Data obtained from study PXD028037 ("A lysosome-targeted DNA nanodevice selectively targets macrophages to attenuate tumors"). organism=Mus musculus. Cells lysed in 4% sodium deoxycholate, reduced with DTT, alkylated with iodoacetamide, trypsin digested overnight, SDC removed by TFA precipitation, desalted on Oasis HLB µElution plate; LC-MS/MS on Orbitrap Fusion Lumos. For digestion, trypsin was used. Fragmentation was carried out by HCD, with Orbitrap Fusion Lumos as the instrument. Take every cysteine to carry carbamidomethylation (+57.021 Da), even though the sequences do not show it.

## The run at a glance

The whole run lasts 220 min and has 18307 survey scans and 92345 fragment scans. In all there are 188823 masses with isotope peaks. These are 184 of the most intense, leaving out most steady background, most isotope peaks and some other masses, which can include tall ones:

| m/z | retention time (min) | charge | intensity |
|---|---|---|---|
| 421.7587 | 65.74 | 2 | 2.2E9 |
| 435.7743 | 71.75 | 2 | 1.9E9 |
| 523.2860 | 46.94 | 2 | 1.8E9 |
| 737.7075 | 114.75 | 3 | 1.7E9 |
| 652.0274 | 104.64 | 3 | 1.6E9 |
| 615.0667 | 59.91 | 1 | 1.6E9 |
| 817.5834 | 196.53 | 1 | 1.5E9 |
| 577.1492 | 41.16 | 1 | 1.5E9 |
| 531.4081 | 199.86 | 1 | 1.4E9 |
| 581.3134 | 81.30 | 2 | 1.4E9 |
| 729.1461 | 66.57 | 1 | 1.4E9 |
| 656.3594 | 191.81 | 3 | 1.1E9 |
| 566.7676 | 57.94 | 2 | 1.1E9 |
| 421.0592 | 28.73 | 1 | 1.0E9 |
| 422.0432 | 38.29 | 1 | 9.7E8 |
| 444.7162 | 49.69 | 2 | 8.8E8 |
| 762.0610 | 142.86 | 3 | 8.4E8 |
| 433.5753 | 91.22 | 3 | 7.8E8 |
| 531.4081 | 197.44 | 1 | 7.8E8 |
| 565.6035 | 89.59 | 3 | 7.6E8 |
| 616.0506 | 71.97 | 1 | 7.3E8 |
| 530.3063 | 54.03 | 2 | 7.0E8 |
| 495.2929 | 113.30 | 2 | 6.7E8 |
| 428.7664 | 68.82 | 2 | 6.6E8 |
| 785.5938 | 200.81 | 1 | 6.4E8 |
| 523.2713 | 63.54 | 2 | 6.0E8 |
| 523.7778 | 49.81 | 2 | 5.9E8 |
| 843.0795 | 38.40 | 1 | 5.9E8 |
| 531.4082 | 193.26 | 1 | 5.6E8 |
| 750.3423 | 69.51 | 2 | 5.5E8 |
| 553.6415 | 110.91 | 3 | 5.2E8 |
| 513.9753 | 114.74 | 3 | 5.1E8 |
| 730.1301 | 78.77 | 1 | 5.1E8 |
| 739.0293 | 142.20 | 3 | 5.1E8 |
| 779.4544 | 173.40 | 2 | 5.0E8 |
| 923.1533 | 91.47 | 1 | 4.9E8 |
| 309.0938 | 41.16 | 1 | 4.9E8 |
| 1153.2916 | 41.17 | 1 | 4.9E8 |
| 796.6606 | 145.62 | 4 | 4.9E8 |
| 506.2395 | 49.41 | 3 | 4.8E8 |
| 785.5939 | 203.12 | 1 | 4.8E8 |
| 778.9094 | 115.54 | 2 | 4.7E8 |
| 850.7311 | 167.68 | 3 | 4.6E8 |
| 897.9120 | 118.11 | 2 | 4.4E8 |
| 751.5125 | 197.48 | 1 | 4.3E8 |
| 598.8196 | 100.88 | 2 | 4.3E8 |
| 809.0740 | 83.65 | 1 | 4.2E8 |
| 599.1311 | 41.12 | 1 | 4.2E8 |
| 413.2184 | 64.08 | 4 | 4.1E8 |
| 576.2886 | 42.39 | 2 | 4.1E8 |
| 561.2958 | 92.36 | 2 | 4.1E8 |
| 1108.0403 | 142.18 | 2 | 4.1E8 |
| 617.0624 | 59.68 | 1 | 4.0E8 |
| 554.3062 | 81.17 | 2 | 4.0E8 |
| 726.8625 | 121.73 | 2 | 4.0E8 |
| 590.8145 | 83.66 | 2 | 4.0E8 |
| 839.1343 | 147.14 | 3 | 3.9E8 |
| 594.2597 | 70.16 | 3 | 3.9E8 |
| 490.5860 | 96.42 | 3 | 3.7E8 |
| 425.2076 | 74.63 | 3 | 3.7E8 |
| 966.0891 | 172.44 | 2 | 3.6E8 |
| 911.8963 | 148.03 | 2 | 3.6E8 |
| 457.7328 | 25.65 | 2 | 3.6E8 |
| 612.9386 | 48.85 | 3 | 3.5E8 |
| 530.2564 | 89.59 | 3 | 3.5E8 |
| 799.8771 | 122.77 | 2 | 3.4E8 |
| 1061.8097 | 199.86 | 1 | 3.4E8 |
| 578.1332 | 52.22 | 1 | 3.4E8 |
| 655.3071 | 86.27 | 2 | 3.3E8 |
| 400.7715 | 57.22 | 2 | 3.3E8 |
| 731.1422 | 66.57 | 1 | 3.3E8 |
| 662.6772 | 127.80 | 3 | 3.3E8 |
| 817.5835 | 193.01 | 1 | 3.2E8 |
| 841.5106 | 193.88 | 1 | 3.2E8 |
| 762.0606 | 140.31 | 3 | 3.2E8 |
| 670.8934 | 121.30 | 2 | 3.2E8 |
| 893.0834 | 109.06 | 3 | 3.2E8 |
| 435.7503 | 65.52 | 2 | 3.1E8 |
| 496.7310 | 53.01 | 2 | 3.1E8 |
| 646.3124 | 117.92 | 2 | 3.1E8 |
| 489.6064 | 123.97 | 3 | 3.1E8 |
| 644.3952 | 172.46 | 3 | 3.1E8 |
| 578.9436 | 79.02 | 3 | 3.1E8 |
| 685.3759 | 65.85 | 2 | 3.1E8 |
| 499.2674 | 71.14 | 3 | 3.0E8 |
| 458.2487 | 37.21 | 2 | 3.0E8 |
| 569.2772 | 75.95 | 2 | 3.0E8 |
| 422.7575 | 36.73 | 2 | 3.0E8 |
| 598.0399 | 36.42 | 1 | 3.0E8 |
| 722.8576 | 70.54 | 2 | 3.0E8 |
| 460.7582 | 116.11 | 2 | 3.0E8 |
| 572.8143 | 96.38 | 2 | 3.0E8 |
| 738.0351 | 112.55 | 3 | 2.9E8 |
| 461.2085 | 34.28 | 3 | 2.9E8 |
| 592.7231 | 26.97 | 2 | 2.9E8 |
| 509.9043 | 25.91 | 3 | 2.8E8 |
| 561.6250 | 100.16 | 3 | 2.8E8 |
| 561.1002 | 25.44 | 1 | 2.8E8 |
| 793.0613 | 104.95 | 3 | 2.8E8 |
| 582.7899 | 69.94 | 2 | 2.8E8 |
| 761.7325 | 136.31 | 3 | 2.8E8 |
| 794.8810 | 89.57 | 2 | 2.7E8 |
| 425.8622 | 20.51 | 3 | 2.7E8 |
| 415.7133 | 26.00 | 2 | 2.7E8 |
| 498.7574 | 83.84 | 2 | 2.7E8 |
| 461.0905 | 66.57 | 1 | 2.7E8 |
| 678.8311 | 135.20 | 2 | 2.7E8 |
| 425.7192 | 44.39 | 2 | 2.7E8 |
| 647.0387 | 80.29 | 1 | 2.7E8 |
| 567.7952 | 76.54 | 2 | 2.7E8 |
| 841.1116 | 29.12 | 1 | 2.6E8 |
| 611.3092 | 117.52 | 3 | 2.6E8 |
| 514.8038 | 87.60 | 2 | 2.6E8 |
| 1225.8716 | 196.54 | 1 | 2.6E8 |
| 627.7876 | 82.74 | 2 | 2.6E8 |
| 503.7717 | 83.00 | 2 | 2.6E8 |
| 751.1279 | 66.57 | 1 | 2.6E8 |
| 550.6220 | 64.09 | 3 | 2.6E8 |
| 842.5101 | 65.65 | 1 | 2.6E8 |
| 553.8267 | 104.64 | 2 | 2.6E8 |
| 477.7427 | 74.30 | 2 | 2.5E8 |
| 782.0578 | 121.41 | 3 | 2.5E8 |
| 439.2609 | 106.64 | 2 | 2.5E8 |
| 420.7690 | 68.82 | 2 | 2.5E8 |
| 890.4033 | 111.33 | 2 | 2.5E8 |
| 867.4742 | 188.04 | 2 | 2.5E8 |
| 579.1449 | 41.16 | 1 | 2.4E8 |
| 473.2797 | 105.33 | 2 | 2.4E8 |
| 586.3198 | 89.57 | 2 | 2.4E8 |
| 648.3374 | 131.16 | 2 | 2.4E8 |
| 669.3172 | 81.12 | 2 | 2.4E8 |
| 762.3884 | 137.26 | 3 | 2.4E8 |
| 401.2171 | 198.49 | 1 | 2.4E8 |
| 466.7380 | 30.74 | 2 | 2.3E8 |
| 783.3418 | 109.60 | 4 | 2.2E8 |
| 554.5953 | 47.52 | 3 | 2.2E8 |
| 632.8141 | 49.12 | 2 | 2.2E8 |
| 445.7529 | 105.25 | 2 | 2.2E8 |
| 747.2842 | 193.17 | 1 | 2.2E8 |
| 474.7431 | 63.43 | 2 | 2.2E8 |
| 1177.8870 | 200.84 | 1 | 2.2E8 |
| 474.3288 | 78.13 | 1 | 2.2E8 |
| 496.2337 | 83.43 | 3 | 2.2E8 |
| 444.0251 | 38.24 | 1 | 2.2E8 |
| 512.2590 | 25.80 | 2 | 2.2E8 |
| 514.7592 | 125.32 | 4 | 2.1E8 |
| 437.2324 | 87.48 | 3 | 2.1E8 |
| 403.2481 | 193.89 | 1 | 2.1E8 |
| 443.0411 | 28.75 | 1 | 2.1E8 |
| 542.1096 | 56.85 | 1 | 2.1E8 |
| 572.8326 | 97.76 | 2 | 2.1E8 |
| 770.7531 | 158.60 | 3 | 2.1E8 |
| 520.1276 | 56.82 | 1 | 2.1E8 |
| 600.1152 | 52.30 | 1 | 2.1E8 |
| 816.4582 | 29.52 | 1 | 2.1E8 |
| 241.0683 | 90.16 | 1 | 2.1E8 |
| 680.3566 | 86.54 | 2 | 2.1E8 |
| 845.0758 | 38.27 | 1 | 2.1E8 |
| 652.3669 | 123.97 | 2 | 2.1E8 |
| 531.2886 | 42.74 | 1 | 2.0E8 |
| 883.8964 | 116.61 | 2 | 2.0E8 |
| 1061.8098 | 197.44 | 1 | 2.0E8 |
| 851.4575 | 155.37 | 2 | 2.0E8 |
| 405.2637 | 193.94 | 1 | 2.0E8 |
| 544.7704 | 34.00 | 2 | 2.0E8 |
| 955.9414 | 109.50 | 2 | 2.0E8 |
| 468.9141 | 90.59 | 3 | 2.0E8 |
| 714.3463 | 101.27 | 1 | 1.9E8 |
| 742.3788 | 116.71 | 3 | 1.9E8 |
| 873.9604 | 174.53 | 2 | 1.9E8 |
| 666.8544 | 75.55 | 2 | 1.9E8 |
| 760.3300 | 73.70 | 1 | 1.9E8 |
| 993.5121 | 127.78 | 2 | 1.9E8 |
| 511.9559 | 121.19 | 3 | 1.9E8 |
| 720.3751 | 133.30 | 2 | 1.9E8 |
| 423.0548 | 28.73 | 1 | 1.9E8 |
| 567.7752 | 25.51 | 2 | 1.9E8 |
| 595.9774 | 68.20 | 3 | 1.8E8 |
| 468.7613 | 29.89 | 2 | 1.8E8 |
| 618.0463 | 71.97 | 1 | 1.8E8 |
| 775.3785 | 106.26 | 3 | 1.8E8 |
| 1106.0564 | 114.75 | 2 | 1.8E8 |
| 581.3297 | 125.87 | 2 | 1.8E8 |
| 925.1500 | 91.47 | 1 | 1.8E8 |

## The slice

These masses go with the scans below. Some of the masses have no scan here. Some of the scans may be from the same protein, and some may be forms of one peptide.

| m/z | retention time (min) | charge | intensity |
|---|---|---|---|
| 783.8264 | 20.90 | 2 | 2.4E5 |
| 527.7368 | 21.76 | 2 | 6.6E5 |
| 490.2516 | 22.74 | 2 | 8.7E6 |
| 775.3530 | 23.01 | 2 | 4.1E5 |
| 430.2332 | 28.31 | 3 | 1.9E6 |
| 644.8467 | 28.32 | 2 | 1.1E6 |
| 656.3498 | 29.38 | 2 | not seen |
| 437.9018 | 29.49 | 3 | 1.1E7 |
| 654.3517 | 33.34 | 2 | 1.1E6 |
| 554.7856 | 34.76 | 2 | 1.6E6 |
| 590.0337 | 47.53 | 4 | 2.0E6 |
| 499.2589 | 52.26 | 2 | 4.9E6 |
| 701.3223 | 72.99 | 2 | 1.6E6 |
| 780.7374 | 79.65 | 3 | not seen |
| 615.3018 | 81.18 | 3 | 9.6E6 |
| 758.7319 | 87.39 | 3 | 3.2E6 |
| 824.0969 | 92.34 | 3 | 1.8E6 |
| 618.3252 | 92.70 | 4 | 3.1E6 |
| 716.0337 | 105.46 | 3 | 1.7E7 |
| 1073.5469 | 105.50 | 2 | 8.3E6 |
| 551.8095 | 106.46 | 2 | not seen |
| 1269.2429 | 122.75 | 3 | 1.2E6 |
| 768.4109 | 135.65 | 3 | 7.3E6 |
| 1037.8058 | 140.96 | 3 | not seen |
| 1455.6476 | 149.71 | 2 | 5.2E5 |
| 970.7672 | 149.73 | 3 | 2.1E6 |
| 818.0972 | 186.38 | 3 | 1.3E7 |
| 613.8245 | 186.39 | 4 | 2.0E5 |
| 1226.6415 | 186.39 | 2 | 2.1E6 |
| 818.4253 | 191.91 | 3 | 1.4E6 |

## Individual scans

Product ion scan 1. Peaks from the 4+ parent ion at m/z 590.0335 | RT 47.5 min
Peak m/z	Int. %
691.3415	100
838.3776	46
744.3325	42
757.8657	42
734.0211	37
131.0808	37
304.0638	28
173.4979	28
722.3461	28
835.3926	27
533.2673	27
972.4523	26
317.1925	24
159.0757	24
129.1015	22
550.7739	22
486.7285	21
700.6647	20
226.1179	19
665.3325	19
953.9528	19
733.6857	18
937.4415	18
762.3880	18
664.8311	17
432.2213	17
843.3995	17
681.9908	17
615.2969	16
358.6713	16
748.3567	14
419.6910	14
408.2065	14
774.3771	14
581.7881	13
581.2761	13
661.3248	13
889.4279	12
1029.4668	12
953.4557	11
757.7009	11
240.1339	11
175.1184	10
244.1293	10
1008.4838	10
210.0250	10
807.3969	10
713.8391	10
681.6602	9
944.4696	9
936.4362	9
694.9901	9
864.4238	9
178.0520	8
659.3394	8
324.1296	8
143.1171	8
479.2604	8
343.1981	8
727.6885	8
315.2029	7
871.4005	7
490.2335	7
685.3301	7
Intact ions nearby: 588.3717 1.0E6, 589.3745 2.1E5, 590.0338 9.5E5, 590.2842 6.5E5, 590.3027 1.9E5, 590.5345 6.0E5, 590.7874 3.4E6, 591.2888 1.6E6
Plausible peptides: {"SAVGHEYVADVEKHSSQTDAAR": 0.99}
Peak assignments: b7 at 744.3325, y14++ at 757.8657, y20+++ isotope at 734.0211, a2 at 131.0808, y13++ at 722.3461, y8 at 835.3926, y5 at 533.2673, y9 at 972.4523, y3 at 317.1925, b2 at 159.0757, y10++ at 550.7739, y9++ at 486.7285, y19+++ at 700.6647, y12++ isotope at 665.3325, y17++ isotope at 953.9528, y20+++ at 733.6857, y12++ at 664.8311, y4 at 432.2213, b8 at 843.3995, y18+++ isotope at 681.9908, y11++ at 615.2969, y7 at 748.3567, b6 at 581.2761, y6 at 661.3248, b10 at 1029.4668, y17++ at 953.4557, b3-H2O at 240.1339, y1 at 175.1184, y15++ at 807.3969, y13-NH3++ at 713.8391, y18+++ at 681.6602, internal-GHE at 324.1296
Likely also present: ATAVM(+15.99)PDGQFK [z=2] - b3 at 244.1293, b4 at 343.1981, y4 at 479.2604, b5 at 490.2335, y6 at 691.3415, y7 at 838.3776, y8 at 937.4415, y9 at 1008.4838

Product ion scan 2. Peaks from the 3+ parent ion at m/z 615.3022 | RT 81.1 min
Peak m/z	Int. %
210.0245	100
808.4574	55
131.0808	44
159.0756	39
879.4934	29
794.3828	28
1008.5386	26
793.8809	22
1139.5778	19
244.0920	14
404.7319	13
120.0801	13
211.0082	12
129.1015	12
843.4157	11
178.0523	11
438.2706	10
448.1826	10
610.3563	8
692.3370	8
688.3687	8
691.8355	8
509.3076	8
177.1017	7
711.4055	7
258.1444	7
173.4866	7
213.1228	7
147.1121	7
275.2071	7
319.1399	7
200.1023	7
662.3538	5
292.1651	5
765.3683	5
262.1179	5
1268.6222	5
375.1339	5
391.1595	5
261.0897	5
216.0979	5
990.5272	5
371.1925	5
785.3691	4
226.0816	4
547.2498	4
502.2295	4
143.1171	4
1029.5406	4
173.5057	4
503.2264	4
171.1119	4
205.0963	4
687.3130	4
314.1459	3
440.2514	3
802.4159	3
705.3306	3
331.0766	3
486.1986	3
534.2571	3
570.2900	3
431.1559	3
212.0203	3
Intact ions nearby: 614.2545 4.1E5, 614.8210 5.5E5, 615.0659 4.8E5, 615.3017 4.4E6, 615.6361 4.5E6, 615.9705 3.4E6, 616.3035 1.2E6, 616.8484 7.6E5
Plausible peptides: {"SAVGFNEMEAPTTAYKK": 0.99}
Peak assignments: y7 at 808.4574, a2 at 131.0808, b2 at 159.0756, y8 at 879.4934, y14++ isotope at 794.3828, y9 at 1008.5386, y14++ at 793.8809, y10 at 1139.5778, internal-NE at 244.0920, y7++ at 404.7319, imm(F) at 120.0801, y1-H2O at 129.1015, y15++ at 843.4157, y3 at 438.2706, internal-GFNE at 448.1826, y5 at 610.3563, y12++ isotope at 692.3370, y12++ at 691.8355, y4 at 509.3076, internal-GF-CO at 177.1017, y6 at 711.4055, b3 at 258.1444, y1 at 147.1121, y2 at 275.2071, internal-GFN at 319.1399, internal-PTTAYK at 662.3538, internal-YK at 292.1651, y13++ at 765.3683, internal-FN at 262.1179, y11 at 1268.6222, internal-NEM at 375.1339, internal-FNE at 391.1595, internal-EM at 261.0897, internal-NE-CO at 216.0979, y9-H2O at 990.5272, internal-APTT at 371.1925, y14-NH3++ at 785.3691, internal-NE-H2O at 226.0816, internal-AV-CO at 143.1171, internal-AV at 171.1119, internal-GF at 205.0963, b7-H2O at 687.3130, y8++ at 440.2514, internal-PTTAY at 534.2571, y10++ at 570.2900
Likely also present: AQNLNPMVDVK [z=2] - b2 at 200.1023, b3 at 314.1459, y6 at 688.3687, y7 at 802.4159, y9 at 1029.5406

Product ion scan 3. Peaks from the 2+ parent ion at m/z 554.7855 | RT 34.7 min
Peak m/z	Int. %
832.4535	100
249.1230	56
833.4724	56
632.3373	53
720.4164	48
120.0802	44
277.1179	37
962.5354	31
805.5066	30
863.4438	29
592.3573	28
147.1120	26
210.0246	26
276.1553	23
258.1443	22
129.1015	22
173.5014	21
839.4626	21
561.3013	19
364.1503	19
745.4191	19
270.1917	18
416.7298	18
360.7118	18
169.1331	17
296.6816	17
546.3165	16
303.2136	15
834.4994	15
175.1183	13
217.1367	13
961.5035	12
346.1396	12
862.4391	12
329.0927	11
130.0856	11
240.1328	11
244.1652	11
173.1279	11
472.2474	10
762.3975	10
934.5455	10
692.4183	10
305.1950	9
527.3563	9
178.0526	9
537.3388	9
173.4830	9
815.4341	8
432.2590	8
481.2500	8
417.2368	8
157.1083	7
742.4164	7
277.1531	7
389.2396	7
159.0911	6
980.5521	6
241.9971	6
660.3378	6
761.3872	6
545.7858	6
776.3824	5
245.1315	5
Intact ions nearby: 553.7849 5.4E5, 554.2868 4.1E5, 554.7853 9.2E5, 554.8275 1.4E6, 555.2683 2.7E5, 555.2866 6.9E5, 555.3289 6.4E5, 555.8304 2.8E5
Plausible peptides: {"FESLAEEKR": 0.99}
Peak assignments: y7 at 832.4535, a2 at 249.1230, y5 at 632.3373, imm(F) at 120.0802, b2 at 277.1179, y4 at 561.3013, b3 at 364.1503, y6 at 745.4191, y7++ at 416.7298, y2 at 303.2136, y1 at 175.1183, y8 at 961.5035, b3-H2O at 346.1396, y8-H2O++ at 472.2474, y7-NH3 at 815.4341, y3 at 432.2590, y8++ at 481.2500, y1-H2O at 157.1083, p-H2O++ at 545.7858
Likely also present: RLPPQQIEK [z=2] - y1 at 147.1120, b2 at 270.1917, y2 at 276.1553, y3 at 389.2396, b5 at 592.3573, b6 at 720.4164, y7 at 839.4626, b8 at 962.5354

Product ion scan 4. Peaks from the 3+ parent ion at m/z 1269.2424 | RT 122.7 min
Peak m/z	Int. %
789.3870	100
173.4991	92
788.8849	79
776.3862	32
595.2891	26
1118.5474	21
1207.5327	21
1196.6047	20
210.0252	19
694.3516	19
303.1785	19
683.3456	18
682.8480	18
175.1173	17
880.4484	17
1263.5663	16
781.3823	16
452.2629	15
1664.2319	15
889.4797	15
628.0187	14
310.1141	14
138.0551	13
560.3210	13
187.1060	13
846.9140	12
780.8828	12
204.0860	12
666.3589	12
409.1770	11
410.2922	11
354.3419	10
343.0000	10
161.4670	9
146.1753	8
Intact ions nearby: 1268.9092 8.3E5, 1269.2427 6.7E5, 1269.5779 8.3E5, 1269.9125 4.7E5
Plausible peptides: {"SVVGHDVSVSVETQGDDWDTDPDFVNDISEKEQR picked at isotope +1": 0.90}
Peak assignments: y13++ isotope at 789.3870, y13++ at 788.8849, y6 at 776.3862, b6 at 595.2891, y9 at 1118.5474, b7 at 694.3516, y2 at 303.1785, y11++ isotope at 683.3456, y11++ at 682.8480, y1 at 175.1173, b9 at 880.4484, b8 at 781.3823, y7 at 889.4797, internal-GHD at 310.1141, y4 at 560.3210, b2 at 187.1060, a7 at 666.3589

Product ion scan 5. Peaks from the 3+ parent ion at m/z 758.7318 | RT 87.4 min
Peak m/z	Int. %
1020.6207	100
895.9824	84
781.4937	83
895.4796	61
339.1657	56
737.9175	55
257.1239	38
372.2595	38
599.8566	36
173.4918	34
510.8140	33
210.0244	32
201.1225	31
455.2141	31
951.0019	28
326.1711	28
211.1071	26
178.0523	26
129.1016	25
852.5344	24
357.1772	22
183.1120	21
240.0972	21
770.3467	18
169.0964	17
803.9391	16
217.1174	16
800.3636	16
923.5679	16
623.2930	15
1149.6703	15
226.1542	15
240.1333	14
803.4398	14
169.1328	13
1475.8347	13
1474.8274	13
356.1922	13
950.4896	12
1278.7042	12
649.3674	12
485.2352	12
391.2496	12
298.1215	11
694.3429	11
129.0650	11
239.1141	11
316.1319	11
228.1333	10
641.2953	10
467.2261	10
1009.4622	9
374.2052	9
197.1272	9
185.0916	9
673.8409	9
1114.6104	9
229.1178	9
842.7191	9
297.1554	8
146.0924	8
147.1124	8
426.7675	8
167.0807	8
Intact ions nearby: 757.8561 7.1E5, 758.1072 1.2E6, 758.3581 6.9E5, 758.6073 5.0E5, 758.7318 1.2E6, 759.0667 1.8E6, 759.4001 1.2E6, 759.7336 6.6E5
Plausible peptides: {"EVQQPSMPVEEPAAPAQLPKK": 0.99}
Peak assignments: y10 at 1020.6207, y17++ isotope at 895.9824, y7 at 781.4937, y17++ at 895.4796, b3-H2O at 339.1657, y14++ at 737.9175, internal-QQ at 257.1239, y3 at 372.2595, y10++ at 510.8140, a2 at 201.1225, internal-PVEE at 455.2141, y18-NH3++ at 951.0019, internal-PVE at 326.1711, b2-H2O at 211.1071, y1-H2O at 129.1016, y8 at 852.5344, b3 at 357.1772, internal-PA at 169.0964, y15++ isotope at 803.9391, b7 at 800.3636, y9 at 923.5679, y11 at 1149.6703, internal-PK at 226.1542, internal-PAA at 240.1333, y15++ at 803.4398, internal-PV-CO at 169.1328, y14 isotope at 1475.8347, y14 at 1474.8274, internal-VQQ at 356.1922, y12 at 1278.7042, b4 at 485.2352, y7++ at 391.2496, internal-PSM-H2O at 298.1215, internal-PSM at 316.1319, internal-VQ at 228.1333, internal-PSMPVE at 641.2953, b4-H2O at 467.2261, internal-PV at 197.1272, internal-PS at 185.0916, b2 at 229.1178, internal-PAQ at 297.1554, y1 at 147.1124, y8++ at 426.7675, internal-PS-H2O at 167.0807

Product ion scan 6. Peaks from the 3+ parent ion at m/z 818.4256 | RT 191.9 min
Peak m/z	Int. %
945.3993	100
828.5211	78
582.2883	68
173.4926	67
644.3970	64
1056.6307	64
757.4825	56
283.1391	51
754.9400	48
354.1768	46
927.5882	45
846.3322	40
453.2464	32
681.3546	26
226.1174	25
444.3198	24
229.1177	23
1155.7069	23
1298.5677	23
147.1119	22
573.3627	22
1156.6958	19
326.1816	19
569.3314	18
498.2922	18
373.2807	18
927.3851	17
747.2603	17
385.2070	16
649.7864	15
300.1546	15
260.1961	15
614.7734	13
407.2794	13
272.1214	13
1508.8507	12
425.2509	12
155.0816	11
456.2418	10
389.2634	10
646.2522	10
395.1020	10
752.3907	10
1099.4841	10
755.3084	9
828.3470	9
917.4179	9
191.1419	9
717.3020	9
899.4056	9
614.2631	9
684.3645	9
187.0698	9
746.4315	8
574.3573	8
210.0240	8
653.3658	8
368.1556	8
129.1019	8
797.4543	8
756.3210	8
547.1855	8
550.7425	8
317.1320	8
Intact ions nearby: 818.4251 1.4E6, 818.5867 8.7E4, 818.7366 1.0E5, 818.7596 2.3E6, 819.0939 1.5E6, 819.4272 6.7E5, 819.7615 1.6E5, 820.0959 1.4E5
Plausible peptides: {"N(+0.98)AIDDGCVVPGAGAVEVALAEALIK": 0.98}
Peak assignments: b9 at 945.3993, y8 at 828.5211, y6 at 644.3970, y10 at 1056.6307, y7 at 757.4825, internal-PGAG at 283.1391, y16++ at 754.9400, internal-PGAGA at 354.1768, y9 at 927.5882, b8 at 846.3322, internal-PGAGAV at 453.2464, internal-PGA at 226.1174, y4 at 444.3198, internal-ID at 229.1177, y11 at 1155.7069, b14 at 1298.5677, y1 at 147.1119, y5 at 573.3627, y3 at 373.2807, b9-H2O at 927.3851, b7 at 747.2603, internal-ALAE at 385.2070, b3 at 300.1546, y2 at 260.1961, y16 at 1508.8507, internal-PG at 155.0816, b11 at 1099.4841, b2 at 187.0698, y16-NH3++ at 746.4315, y1-H2O at 129.1019

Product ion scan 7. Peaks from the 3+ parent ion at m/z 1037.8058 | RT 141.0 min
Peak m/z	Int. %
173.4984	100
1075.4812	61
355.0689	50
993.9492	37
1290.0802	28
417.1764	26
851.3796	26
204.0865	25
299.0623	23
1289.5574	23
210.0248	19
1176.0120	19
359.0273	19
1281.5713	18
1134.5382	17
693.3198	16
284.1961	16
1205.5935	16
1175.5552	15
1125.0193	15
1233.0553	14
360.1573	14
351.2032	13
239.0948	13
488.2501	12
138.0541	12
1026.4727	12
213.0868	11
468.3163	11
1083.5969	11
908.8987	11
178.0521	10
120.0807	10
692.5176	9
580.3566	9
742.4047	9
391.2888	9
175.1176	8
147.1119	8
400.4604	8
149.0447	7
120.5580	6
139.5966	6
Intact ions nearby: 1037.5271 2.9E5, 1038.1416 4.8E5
Plausible peptides: {"ETFGVNNTVYGIDAMNPSSRDDFTEFGK": 0.90}
Peak assignments: y19++ at 1075.4812, y18++ at 993.9492, b4-H2O at 417.1764, y15++ at 851.3796, y23++ at 1289.5574, y12++ at 693.3198, y21++ at 1175.5552, y20++ at 1125.0193, b3-H2O at 360.1573, y3 at 351.2032, b2-H2O at 213.0868, y16++ at 908.8987, imm(F) at 120.0807, y1 at 147.1119

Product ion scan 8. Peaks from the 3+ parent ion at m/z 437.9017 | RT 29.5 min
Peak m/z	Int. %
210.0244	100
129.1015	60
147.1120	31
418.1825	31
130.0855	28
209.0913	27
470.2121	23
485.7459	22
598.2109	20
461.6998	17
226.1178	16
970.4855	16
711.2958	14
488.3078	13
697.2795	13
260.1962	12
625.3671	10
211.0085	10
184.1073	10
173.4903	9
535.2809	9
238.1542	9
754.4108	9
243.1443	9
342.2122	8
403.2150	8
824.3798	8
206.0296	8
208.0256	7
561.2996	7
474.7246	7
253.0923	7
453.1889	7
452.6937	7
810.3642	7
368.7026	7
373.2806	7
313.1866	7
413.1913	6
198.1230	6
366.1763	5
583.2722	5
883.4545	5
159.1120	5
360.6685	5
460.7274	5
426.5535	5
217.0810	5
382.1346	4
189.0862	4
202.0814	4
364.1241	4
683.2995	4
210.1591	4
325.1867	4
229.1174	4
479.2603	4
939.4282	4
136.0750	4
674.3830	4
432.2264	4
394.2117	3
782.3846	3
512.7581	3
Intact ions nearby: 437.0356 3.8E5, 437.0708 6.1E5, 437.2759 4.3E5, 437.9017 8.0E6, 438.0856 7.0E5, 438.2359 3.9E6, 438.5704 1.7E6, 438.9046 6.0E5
Plausible peptides: {"NKVSEEHDILK": 0.99}
Peak assignments: y1-H2O at 129.1015, y1 at 147.1120, y1-NH3 at 130.0855, b8++ at 470.2121, y8++ at 485.7459, b8-NH3++ at 461.6998, b2-NH3 at 226.1178, y8 at 970.4855, y4 at 488.3078, y2 at 260.1962, y5 at 625.3671, y9++ at 535.2809, y6 at 754.4108, b2 at 243.1443, b3 at 342.2122, b7 at 824.3798, y6-H2O++ at 368.7026, y3 at 373.2806, y5++ at 313.1866, internal-HDI at 366.1763, y7 at 883.4545, internal-EHD at 382.1346, internal-EHD-H2O at 364.1241, b3-NH3 at 325.1867, internal-HDIL at 479.2603, b8 at 939.4282, p-NH3+++ at 432.2264

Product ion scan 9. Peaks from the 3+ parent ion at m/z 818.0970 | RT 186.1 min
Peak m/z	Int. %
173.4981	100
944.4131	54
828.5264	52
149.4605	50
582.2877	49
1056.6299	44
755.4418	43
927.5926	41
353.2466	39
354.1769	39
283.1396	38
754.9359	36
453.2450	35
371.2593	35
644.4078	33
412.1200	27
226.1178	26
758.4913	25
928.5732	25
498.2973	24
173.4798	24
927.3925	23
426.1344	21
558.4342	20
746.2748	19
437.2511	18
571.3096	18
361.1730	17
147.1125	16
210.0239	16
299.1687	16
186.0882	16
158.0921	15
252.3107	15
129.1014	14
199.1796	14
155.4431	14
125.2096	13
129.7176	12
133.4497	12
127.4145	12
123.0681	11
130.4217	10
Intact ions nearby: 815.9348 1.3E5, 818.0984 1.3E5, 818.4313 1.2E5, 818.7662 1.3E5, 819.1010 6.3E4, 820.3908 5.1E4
Compared with scan 6, the neutral mass is about 0.99 Da lighter. The peaks in common include that scan's y1, y6, y8, y9, y10 and y16++. Moved by the same mass: scan 6's b2 to 186.0882, b3 to 299.1687, b7 to 746.2748, b9 to 944.4131.
Plausible peptides: {"NAIDDGCVVPGAGAVEVALAEALIK": 0.90}
Peak assignments: b9 at 944.4131, y8 at 828.5264, y10 at 1056.6299, y16++ isotope at 755.4418, y9 at 927.5926, internal-PGAGA at 354.1769, internal-PGAG at 283.1396, y16++ at 754.9359, internal-PGAGAV at 453.2450, y6 at 644.4078, internal-PGA at 226.1178, b9-NH3 at 927.3925, b7 at 746.2748, y1 at 147.1125, b3 at 299.1687, b2 at 186.0882, a2 at 158.0921, y1-H2O at 129.1014

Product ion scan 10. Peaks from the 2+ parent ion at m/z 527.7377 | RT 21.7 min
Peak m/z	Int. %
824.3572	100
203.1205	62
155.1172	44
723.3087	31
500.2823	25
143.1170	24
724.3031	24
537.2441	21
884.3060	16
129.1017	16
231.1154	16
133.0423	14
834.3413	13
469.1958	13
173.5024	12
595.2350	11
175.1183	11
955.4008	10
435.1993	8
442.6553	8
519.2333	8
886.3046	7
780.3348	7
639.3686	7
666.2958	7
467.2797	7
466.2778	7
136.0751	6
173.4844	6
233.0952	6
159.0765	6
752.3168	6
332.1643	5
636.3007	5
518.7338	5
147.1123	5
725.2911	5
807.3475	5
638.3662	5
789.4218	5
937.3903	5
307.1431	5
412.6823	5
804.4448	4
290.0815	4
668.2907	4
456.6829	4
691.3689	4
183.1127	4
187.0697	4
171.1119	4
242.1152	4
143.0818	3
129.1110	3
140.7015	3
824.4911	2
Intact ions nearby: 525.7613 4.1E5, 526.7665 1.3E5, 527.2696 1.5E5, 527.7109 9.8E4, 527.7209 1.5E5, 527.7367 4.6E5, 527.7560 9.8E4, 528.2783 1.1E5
Plausible peptides: {"VMTGETCTR": 0.99}
Peak assignments: y7 at 824.3572, a2 at 203.1205, y6 at 723.3087, y4 at 537.2441, b2 at 231.1154, imm(C(cam)) at 133.0423, y8-H2O++ at 469.1958, y1 at 175.1183, y8 at 955.4008, y4-H2O at 519.2333, y5 at 666.2958, internal-MT at 233.0952, internal-TG at 159.0765, b3 at 332.1643, p-H2O++ at 518.7338, y8-H2O at 937.3903, y7++ at 412.6823, internal-GE at 187.0697

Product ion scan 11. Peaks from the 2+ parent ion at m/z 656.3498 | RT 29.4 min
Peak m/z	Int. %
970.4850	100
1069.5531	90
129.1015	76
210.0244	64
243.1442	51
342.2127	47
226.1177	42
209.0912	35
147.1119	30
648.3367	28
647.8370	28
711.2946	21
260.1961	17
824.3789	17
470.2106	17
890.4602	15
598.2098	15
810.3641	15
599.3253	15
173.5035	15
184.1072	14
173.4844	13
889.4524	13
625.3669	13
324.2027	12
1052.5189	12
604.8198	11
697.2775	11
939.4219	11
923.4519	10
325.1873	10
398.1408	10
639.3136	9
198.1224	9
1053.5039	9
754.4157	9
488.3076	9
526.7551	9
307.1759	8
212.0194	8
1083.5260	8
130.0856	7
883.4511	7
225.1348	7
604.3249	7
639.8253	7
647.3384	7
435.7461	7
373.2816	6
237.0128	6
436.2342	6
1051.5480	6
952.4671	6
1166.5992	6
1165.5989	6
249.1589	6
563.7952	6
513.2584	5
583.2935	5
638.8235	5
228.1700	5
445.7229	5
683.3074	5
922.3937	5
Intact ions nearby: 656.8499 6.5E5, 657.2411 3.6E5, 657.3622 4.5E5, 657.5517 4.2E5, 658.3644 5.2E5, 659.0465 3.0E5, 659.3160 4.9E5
Same neutral mass as scan 8, at another charge and at about the same time. The peaks in common include scan 8's y1, y2, y3, y4, y5, y6, y7 and y8.
Plausible peptides: {"NKVSEEHDILK": 0.99}
Peak assignments: y8 at 970.4850, y9 at 1069.5531, y1-H2O at 129.1015, b2 at 243.1442, b3 at 342.2127, b2-NH3 at 226.1177, y1 at 147.1119, p-NH3++ isotope at 648.3367, p-NH3++ at 647.8370, y2 at 260.1961, b7 at 824.3789, b8++ at 470.2106, y10++ at 599.3253, y5 at 625.3669, b3-H2O at 324.2027, b8 at 939.4219, b3-NH3 at 325.1873, y6 at 754.4157, y4 at 488.3076, b9++ at 526.7551, y1-NH3 at 130.0856, y7 at 883.4511, b2-H2O at 225.1348, p-H2O++ at 647.3384, y3 at 373.2816, y9-H2O at 1051.5480, y8-H2O at 952.4671, b10 isotope at 1166.5992, b10 at 1165.5989, b10++ at 583.2935, internal-KV at 228.1700, b8-NH3 at 922.3937

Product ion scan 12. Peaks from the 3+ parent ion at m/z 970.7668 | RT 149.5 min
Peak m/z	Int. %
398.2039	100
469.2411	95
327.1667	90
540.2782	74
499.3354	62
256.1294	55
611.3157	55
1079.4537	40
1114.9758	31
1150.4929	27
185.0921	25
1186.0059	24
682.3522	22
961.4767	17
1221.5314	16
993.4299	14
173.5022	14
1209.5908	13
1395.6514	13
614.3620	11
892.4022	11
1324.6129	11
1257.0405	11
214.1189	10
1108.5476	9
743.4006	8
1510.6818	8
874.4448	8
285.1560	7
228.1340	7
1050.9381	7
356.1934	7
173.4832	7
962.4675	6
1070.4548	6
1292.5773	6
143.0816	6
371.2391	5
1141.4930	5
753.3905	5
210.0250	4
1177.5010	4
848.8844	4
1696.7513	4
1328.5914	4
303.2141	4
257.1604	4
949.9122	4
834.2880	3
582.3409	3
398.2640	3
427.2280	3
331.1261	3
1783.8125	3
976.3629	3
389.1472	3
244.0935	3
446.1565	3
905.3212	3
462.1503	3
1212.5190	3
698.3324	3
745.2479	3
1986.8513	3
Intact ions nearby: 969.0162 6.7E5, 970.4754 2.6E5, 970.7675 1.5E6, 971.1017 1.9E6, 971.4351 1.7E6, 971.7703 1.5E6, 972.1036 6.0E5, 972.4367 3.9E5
Plausible peptides: {"(+42.01)-AAAAAAAAAAGDSDSWDADTFSMEDPVRK": 0.99}
Peak assignments: b5 at 398.2039, b6 at 469.2411, b4 at 327.1667, b7 at 540.2782, y4 at 499.3354, b3 at 256.1294, b8 at 611.3157, y19++ at 1079.4537, y20++ at 1114.9758, y21++ at 1150.4929, b2 at 185.0921, y22++ at 1186.0059, b9 at 682.3522, y8 at 961.4767, y23++ at 1221.5314, y17++ at 993.4299, y10 at 1209.5908, y12 at 1395.6514, y5 at 614.3620, y15++ at 892.4022, y11 at 1324.6129, y24++ at 1257.0405, internal-AAA at 214.1189, y9 at 1108.5476, y6 at 743.4006, y13 at 1510.6818, y7 at 874.4448, internal-AAAA at 285.1560, a3 at 228.1340, y18++ at 1050.9381, y19-H2O++ at 1070.4548, y25++ at 1292.5773, internal-AA at 143.0816, y21-H2O++ at 1141.4930, b10 at 753.3905, y22-NH3++ at 1177.5010, y14++ at 848.8844, y14 at 1696.7513, y2 at 303.2141, y16++ at 949.9122, internal-AGDS at 331.1261, y15 at 1783.8125, internal-DSW at 389.1472, internal-AGD at 244.0935, y23-H2O++ at 1212.5190, y12++ at 698.3324

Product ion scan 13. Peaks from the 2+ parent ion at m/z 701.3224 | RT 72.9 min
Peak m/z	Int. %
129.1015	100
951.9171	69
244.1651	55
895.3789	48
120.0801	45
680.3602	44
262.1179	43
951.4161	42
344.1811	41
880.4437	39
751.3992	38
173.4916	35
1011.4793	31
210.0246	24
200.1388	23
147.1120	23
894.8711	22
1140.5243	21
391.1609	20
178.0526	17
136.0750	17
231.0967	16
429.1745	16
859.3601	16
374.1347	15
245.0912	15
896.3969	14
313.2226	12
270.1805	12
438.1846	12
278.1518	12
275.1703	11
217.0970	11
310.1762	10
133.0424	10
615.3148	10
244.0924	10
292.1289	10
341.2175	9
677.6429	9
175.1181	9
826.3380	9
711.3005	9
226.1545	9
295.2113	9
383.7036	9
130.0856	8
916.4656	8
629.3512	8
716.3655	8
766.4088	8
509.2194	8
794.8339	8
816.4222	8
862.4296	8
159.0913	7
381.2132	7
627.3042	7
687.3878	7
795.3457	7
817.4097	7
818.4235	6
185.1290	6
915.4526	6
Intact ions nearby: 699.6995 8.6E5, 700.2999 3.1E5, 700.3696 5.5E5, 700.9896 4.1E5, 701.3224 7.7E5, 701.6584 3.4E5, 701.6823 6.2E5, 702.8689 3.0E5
Plausible peptides: {"FNEMEAPTTAYK": 0.99}
Peak assignments: y1-H2O at 129.1015, imm(F) at 120.0801, y6 at 680.3602, b2 at 262.1179, y8 at 880.4437, y7 at 751.3992, y9 at 1011.4793, y1 at 147.1120, y10 at 1140.5243, b3 at 391.1609, imm(Y) at 136.0750, b3-NH3 at 374.1347, b2-NH3 at 245.0912, y2 at 310.1762, y1-NH3 at 130.0856, y8-H2O at 862.4296, y3 at 381.2132

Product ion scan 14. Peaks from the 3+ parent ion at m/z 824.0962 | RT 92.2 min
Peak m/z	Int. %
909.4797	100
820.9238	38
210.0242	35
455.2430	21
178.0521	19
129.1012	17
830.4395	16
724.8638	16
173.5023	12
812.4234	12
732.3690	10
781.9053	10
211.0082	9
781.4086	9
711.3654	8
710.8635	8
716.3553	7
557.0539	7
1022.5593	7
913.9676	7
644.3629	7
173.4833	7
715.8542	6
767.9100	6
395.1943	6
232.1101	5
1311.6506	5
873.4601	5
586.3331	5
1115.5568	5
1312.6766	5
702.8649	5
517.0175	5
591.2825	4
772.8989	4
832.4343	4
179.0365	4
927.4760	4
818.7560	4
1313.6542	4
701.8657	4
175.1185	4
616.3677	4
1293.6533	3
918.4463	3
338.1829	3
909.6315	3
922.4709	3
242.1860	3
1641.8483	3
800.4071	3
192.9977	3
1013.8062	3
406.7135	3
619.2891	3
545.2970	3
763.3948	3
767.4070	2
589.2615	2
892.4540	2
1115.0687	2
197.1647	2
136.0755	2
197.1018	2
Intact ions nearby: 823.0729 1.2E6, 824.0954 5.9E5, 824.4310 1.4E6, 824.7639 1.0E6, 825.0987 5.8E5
Plausible peptides: {"KISSEVWPPAESHLPPESQPVR": 0.99}
Peak assignments: y8 at 909.4797, y15++ at 820.9238, y8++ at 455.2430, b7 at 830.4395, b13++ at 724.8638, y7 at 812.4234, b14++ isotope at 781.9053, b14++ at 781.4086, b13-NH3++ at 716.3553, y9 at 1022.5593, y16++ at 913.9676, b6 at 644.3629, b13-H2O++ at 715.8542, internal-PPAE at 395.1943, b12 at 1311.6506, y5 at 586.3331, b14-NH3++ at 772.8989, b8 at 927.4760, y1 at 175.1185, a6 at 616.3677, b12-H2O at 1293.6533, internal-SHL at 338.1829, b2 at 242.1860, b15-NH3 at 1641.8483, y7++ at 406.7135, b5 at 545.2970, y14-H2O++ at 763.3948, y8-NH3 at 892.4540, y20++ at 1115.0687

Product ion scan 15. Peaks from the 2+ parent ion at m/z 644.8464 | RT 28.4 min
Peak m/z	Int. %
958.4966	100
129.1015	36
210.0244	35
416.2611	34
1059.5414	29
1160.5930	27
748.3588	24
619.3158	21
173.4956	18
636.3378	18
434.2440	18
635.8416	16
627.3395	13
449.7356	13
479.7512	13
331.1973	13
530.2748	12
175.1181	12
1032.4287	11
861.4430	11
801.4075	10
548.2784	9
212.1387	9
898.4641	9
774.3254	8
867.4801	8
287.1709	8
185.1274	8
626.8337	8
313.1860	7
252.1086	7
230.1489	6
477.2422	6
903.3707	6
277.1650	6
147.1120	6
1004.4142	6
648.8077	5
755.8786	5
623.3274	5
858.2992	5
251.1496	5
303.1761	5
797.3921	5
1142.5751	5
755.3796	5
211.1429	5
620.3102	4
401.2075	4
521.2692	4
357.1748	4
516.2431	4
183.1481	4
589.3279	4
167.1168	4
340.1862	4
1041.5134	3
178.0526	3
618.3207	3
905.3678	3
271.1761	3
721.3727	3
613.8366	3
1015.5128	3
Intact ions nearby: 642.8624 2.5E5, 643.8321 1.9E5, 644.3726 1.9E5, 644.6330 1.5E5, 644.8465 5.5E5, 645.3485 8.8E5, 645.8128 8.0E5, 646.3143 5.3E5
Plausible peptides: {"KTTPIEAASSGAR": 0.99}
Peak assignments: y10 at 958.4966, y11 at 1059.5414, y12 at 1160.5930, y8 at 748.3588, y7 at 619.3158, p-NH3++ at 636.3378, p-H2O++ at 635.8416, y10++ at 479.7512, b3 at 331.1973, y11++ at 530.2748, y1 at 175.1181, y9 at 861.4430, y6 at 548.2784, b2-H2O at 212.1387, b3-H2O at 313.1860, b2 at 230.1489, y5 at 477.2422, y3 at 303.1761, y12-H2O at 1142.5751, internal-PI at 211.1429, y11-H2O++ at 521.2692, internal-PI-CO at 183.1481, internal-PIE at 340.1862
Likely also present: RTEEEEEEPPDAQTAAK [z=3] - y1 at 147.1120, b4 at 516.2431, y6 at 589.3279, b6 at 774.3254, y8 at 801.4075, y9 at 898.4641, b7 at 903.3707

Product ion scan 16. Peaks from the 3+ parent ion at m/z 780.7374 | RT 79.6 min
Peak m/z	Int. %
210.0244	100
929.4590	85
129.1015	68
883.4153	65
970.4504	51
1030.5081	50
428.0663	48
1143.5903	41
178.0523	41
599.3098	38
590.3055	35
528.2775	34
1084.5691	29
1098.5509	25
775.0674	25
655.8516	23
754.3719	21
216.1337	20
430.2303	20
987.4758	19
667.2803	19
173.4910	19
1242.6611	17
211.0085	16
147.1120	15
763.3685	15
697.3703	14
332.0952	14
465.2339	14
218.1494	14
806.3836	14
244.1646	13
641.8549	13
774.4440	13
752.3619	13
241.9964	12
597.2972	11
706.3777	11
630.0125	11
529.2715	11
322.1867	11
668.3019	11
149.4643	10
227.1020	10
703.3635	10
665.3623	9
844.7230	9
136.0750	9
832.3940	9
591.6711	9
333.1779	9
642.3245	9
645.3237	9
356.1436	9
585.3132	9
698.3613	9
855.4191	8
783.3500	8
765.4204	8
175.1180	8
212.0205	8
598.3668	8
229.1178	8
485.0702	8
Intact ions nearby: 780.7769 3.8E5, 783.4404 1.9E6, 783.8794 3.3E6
Plausible peptides: {"RLEEPEESKVLTPEEQLADK": 0.99}
Peak assignments: y8 at 929.4590, y1-H2O at 129.1015, b7 at 883.4153, b8 at 970.4504, y9 at 1030.5081, y10 at 1143.5903, b10++ at 599.3098, b10-H2O++ at 590.3055, b4 at 528.2775, b9 at 1098.5509, p-NH3+++ at 775.0674, b11++ at 655.8516, b6 at 754.3719, internal-SK at 216.1337, y11 at 1242.6611, y1 at 147.1120, b12-H2O++ at 697.3703, y8++ at 465.2339, b12++ at 706.3777, internal-EP at 227.1020, y6 at 703.3635, y3 at 333.1779, internal-EEP at 356.1436, a7 at 855.4191

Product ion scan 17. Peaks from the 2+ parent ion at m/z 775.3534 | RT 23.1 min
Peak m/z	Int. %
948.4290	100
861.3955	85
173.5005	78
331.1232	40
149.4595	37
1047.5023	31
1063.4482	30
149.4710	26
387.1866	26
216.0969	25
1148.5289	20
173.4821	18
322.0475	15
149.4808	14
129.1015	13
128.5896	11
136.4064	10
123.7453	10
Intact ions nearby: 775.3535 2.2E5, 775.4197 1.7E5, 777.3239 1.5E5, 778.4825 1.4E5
Plausible peptides: {"SQDATVSPGSEQSEK": 0.90}
Peak assignments: y9 at 948.4290, y8 at 861.3955, b3 at 331.1232, y10 at 1047.5023, internal-DATV at 387.1866, b2 at 216.0969, y11 at 1148.5289, y1-H2O at 129.1015

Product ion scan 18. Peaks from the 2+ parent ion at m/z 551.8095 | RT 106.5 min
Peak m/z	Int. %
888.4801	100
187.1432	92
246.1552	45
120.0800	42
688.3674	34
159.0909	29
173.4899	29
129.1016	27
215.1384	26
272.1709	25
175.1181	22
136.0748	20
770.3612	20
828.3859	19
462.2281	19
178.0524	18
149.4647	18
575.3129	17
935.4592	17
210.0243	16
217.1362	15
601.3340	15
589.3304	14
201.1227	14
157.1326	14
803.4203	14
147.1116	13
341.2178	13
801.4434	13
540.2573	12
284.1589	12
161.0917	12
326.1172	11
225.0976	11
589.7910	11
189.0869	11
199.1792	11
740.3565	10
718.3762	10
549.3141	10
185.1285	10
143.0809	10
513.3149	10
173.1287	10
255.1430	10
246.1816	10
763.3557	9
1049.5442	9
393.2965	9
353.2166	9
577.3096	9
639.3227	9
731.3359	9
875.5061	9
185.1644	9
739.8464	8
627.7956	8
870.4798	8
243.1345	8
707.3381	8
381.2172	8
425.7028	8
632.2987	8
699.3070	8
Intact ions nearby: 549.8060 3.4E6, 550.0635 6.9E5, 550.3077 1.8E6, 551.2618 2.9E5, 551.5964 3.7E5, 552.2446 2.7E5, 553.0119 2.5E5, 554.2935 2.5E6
Plausible peptides: {"TISLSSLEPR": 0.99}
Peak assignments: y8 at 888.4801, a2 at 187.1432, y6 at 688.3674, b2 at 215.1384, y2 at 272.1709, y1 at 175.1181, y5 at 601.3340, b6 at 589.3304, y7 at 801.4434, b3-H2O at 284.1589, y2-NH3 at 255.1430, y8-H2O at 870.4798

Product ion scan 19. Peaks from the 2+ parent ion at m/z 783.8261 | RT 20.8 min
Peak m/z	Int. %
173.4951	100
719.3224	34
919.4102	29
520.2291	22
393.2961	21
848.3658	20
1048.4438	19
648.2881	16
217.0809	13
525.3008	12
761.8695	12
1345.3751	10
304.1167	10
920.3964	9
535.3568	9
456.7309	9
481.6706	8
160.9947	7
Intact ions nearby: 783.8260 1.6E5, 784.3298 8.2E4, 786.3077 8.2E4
Plausible peptides: {"TDSSQEAEAQANCR": 0.99}
Peak assignments: y6 at 719.3224, y8 at 919.4102, y4 at 520.2291, y7 at 848.3658, y9 at 1048.4438, y5 at 648.2881, b2 at 217.0809, b3 at 304.1167

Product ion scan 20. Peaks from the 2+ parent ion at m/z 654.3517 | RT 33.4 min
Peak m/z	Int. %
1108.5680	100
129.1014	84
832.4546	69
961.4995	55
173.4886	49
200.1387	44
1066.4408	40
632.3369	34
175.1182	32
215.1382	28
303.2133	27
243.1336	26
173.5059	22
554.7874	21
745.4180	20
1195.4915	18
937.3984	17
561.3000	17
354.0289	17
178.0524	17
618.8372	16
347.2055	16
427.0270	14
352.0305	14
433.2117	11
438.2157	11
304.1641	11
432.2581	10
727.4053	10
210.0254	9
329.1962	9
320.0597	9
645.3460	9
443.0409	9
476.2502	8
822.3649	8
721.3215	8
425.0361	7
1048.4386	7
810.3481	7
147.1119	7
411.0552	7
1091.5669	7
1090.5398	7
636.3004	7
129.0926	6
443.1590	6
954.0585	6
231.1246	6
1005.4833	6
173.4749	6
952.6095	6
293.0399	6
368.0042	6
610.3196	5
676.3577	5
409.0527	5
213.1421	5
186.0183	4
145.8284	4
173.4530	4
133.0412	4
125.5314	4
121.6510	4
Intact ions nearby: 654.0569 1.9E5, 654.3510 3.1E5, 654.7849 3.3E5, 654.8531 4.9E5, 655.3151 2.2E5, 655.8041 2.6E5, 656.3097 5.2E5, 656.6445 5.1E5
Compared with scan 3, this peptide measures about 199.13 Da heavier. Recurring here: that scan's y1, y2, y3, y4, y5, y6, y7 and y8. Shifted by that mass: that scan's b2 to 476.2502 (b4 here).
Plausible peptides: {"AKFESLAEEKR": 0.99}
Peak assignments: y9 at 1108.5680, y7 at 832.4546, y8 at 961.4995, b2 at 200.1387, y5 at 632.3369, y1 at 175.1182, y2 at 303.2133, y9++ at 554.7874, y6 at 745.4180, y4 at 561.3000, y10++ at 618.8372, b3 at 347.2055, y3 at 432.2581, y6-H2O at 727.4053, b3-H2O at 329.1962, p-H2O++ at 645.3460, b4 at 476.2502, y9-H2O at 1090.5398, b9 at 1005.4833, y10-NH3++ at 610.3196, b6 at 676.3577

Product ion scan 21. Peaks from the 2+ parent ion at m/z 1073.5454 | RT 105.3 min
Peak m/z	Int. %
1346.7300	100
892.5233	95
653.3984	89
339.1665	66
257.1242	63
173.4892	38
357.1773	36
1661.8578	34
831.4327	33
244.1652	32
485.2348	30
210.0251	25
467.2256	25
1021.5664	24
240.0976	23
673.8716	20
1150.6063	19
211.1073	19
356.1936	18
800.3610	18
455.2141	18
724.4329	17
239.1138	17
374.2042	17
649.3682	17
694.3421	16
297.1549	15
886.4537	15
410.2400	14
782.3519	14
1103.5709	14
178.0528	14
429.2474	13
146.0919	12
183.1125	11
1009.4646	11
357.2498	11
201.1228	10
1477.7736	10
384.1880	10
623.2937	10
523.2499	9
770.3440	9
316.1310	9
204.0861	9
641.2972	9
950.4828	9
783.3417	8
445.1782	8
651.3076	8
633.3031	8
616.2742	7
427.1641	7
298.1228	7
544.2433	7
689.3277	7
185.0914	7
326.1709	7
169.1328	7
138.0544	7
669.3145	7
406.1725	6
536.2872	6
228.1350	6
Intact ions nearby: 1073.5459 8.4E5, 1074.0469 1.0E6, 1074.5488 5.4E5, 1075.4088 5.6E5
Compared with scan 5, the neutral mass is about 128.10 Da lighter. The peaks in common include scan 5's b3, b4 and b7. Shifted by that mass: scan 5's y3 to 244.1652 (y2 here), y7 to 653.3984 (y6 here), y8 to 724.4329 (y7 here), y10 to 892.5233 (y9 here), y11 to 1021.5664 (y10 here).
Plausible peptides: {"EVQQPSMPVEEPAAPAQLPK": 0.99}
Peak assignments: y13 at 1346.7300, y9 at 892.5233, y6 at 653.3984, b3-H2O at 339.1665, internal-QQ at 257.1242, b3 at 357.1773, y16 at 1661.8578, y16++ at 831.4327, y2 at 244.1652, b4 at 485.2348, b4-H2O at 467.2256, y10 at 1021.5664, y13++ at 673.8716, y11 at 1150.6063, b2-H2O at 211.1073, internal-VQQ at 356.1936, b7 at 800.3610, internal-PVEE at 455.2141, y7 at 724.4329, internal-PAQ at 297.1549, y17-H2O++ at 886.4537, internal-PAQL at 410.2400, b7-H2O at 782.3519, y3 at 357.2498, a2 at 201.1228, y14 at 1477.7736, internal-PSM at 316.1310, internal-PSMPVE at 641.2972, y18-H2O++ at 950.4828, b6-H2O at 651.3076, internal-PSM-H2O at 298.1228, internal-PS at 185.0914, internal-PVE at 326.1709, b6 at 669.3145, internal-VQ at 228.1350

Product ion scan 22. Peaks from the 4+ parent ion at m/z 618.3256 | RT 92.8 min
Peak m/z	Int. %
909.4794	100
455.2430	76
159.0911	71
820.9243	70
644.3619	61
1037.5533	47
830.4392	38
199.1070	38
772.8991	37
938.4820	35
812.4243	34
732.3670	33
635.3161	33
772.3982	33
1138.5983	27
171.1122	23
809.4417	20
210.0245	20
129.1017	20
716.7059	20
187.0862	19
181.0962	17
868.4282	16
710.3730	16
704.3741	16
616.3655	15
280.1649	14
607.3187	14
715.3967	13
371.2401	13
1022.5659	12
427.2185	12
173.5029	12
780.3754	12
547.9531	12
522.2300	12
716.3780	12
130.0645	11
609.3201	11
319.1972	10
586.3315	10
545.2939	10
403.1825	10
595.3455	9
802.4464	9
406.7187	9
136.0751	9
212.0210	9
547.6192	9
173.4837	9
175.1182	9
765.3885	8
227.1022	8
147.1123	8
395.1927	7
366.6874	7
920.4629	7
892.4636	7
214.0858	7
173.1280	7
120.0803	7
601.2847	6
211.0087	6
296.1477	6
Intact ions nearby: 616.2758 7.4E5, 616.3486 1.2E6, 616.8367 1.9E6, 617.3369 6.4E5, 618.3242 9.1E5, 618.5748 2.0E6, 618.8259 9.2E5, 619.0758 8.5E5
Same neutral mass as scan 14, at another charge. Recurring here: scan 14's y1, y5, y7, y7++, y8, y8++, y9 and y15++.
Plausible peptides: {"KISSEVWPPAESHLPPESQPVR": 0.90}
Peak assignments: y8 at 909.4794, y8++ at 455.2430, imm(W) at 159.0911, y15++ at 820.9243, b6 at 644.3619, b7 at 830.4392, internal-PE-CO at 199.1070, b14-NH3++ at 772.8991, y7 at 812.4243, internal-PAESHL at 635.3161, y14++ at 772.3982, a6 at 616.3655, y3 at 371.2401, y9 at 1022.5659, y15+++ isotope at 547.9531, internal-PAESH at 522.2300, y5 at 586.3315, b5 at 545.2939, internal-SSEV at 403.1825, a7 at 802.4464, y7++ at 406.7187, y15+++ at 547.6192, y1 at 175.1182, internal-PE at 227.1022, internal-PPAE at 395.1927

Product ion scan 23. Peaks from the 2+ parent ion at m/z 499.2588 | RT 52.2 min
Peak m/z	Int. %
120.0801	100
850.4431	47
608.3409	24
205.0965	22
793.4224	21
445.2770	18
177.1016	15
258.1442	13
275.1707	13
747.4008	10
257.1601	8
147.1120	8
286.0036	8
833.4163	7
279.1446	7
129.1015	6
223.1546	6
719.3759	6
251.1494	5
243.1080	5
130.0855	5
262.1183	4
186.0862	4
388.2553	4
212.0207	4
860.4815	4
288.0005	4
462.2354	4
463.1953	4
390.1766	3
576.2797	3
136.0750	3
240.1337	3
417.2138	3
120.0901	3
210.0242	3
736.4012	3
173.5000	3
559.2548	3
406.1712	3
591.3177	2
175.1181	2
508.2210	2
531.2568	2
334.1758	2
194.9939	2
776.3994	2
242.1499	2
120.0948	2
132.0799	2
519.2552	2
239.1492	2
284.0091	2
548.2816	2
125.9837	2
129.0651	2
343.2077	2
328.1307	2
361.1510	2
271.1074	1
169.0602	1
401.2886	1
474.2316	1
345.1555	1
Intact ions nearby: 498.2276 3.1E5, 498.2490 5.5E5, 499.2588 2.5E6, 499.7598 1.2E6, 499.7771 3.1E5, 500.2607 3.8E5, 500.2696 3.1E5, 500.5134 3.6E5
Plausible peptides: {"FGGQYGIQK": 0.99}
Peak assignments: imm(F) at 120.0801, y8 at 850.4431, y5 at 608.3409, b2 at 205.0965, y7 at 793.4224, y4 at 445.2770, a2 at 177.1016, y2-NH3 at 258.1442, y2 at 275.1707, y2-H2O at 257.1601, y1 at 147.1120, y8-NH3 at 833.4163, y1-H2O at 129.1015, y6-NH3 at 719.3759, internal-GGQ at 243.1080, y1-NH3 at 130.0855, b3 at 262.1183, internal-GQ at 186.0862, y3 at 388.2553, internal-QYGI at 462.2354, b4 at 390.1766, imm(Y) at 136.0750, y8-NH3++ at 417.2138, y6 at 736.4012, internal-GGQY at 406.1712, y5-NH3 at 591.3177, internal-YGI at 334.1758, y7-NH3 at 776.3994, internal-IQ at 242.1499

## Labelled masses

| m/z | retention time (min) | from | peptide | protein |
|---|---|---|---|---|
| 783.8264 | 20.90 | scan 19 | TDSSQEAEAQANCR | Xpo5 |
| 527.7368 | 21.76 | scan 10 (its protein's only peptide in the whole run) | VMTGETCTR | Ctu2 (rests on one peptide) |
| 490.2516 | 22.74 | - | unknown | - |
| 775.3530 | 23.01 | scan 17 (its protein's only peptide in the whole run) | SQDATVSPGSEQSEK | Zc3hc1 (rests on one peptide) |
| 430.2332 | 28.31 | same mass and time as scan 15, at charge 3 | KTTPIEAASSGAR | Hcls1 |
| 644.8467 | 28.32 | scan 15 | KTTPIEAASSGAR | Hcls1 |
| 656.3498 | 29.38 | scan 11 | NKVSEEHDILK | Hcls1 |
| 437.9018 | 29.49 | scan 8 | NKVSEEHDILK | Hcls1 |
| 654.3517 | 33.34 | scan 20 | AKFESLAEEKR | Hcls1 |
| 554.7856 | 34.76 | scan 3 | FESLAEEKR | Hcls1 |
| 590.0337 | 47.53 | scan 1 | SAVGHEYVADVEKHSSQTDAAR | Hcls1 |
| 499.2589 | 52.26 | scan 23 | FGGQYGIQK | Hcls1 |
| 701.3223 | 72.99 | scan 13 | FNEMEAPTTAYK | Hcls1 |
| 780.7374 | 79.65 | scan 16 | RLEEPEESKVLTPEEQLADK | Eif3j1 (or a close relative) |
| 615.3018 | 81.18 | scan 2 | SAVGFNEMEAPTTAYKK | Hcls1 |
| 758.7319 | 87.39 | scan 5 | EVQQPSMPVEEPAAPAQLPKK | Hcls1 |
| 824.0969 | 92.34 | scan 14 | KISSEVWPPAESHLPPESQPVR | Hcls1 |
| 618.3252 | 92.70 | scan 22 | KISSEVWPPAESHLPPESQPVR | Hcls1 |
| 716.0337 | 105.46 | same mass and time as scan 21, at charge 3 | EVQQPSMPVEEPAAPAQLPK | Hcls1 |
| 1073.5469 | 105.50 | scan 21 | EVQQPSMPVEEPAAPAQLPK | Hcls1 |
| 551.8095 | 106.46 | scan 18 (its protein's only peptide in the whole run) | TISLSSLEPR | Nbeal2 (rests on one peptide) |
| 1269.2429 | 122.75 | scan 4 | SVVGHDVSVSVETQGDDWDTDPDFVNDISEKEQR picked at isotope +1 | Hcls1 |
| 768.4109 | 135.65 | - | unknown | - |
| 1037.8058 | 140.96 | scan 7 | ETFGVNNTVYGIDAMNPSSRDDFTEFGK | Eif3j1 (or a close relative) |
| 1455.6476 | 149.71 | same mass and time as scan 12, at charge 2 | (+42.01)-AAAAAAAAAAGDSDSWDADTFSMEDPVRK | Eif3j1 (or a close relative) |
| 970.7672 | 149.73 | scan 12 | (+42.01)-AAAAAAAAAAGDSDSWDADTFSMEDPVRK | Eif3j1 (or a close relative) |
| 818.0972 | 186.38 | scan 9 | NAIDDGCVVPGAGAVEVALAEALIK | Cct6a |
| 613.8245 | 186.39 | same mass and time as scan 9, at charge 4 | NAIDDGCVVPGAGAVEVALAEALIK | Cct6a |
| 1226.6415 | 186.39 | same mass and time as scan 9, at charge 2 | NAIDDGCVVPGAGAVEVALAEALIK | Cct6a |
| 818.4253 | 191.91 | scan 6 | N(+0.98)AIDDGCVVPGAGAVEVALAEALIK | Cct6a |

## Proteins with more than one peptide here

- Scans 1, 2, 3, 4, 5, 8, 11, 13, 14, 15, 20, 21, 22 and 23: 12 peptides of Hematopoietic lineage cell-specific protein (Hcls1, P49710). These scans cover residues 4-37, 59-69, 97-118, 194-202, 208-236, 240-250 and 277-318 of its 486 residues.
- Scans 7, 12 and 16: 3 peptides of Eukaryotic translation initiation factor 3 subunit J-A (Eif3j1, Q3UGC7). These scans cover residues 2-30, 101-120 and 137-164 of its 261 residues. Each could also come from a close relative.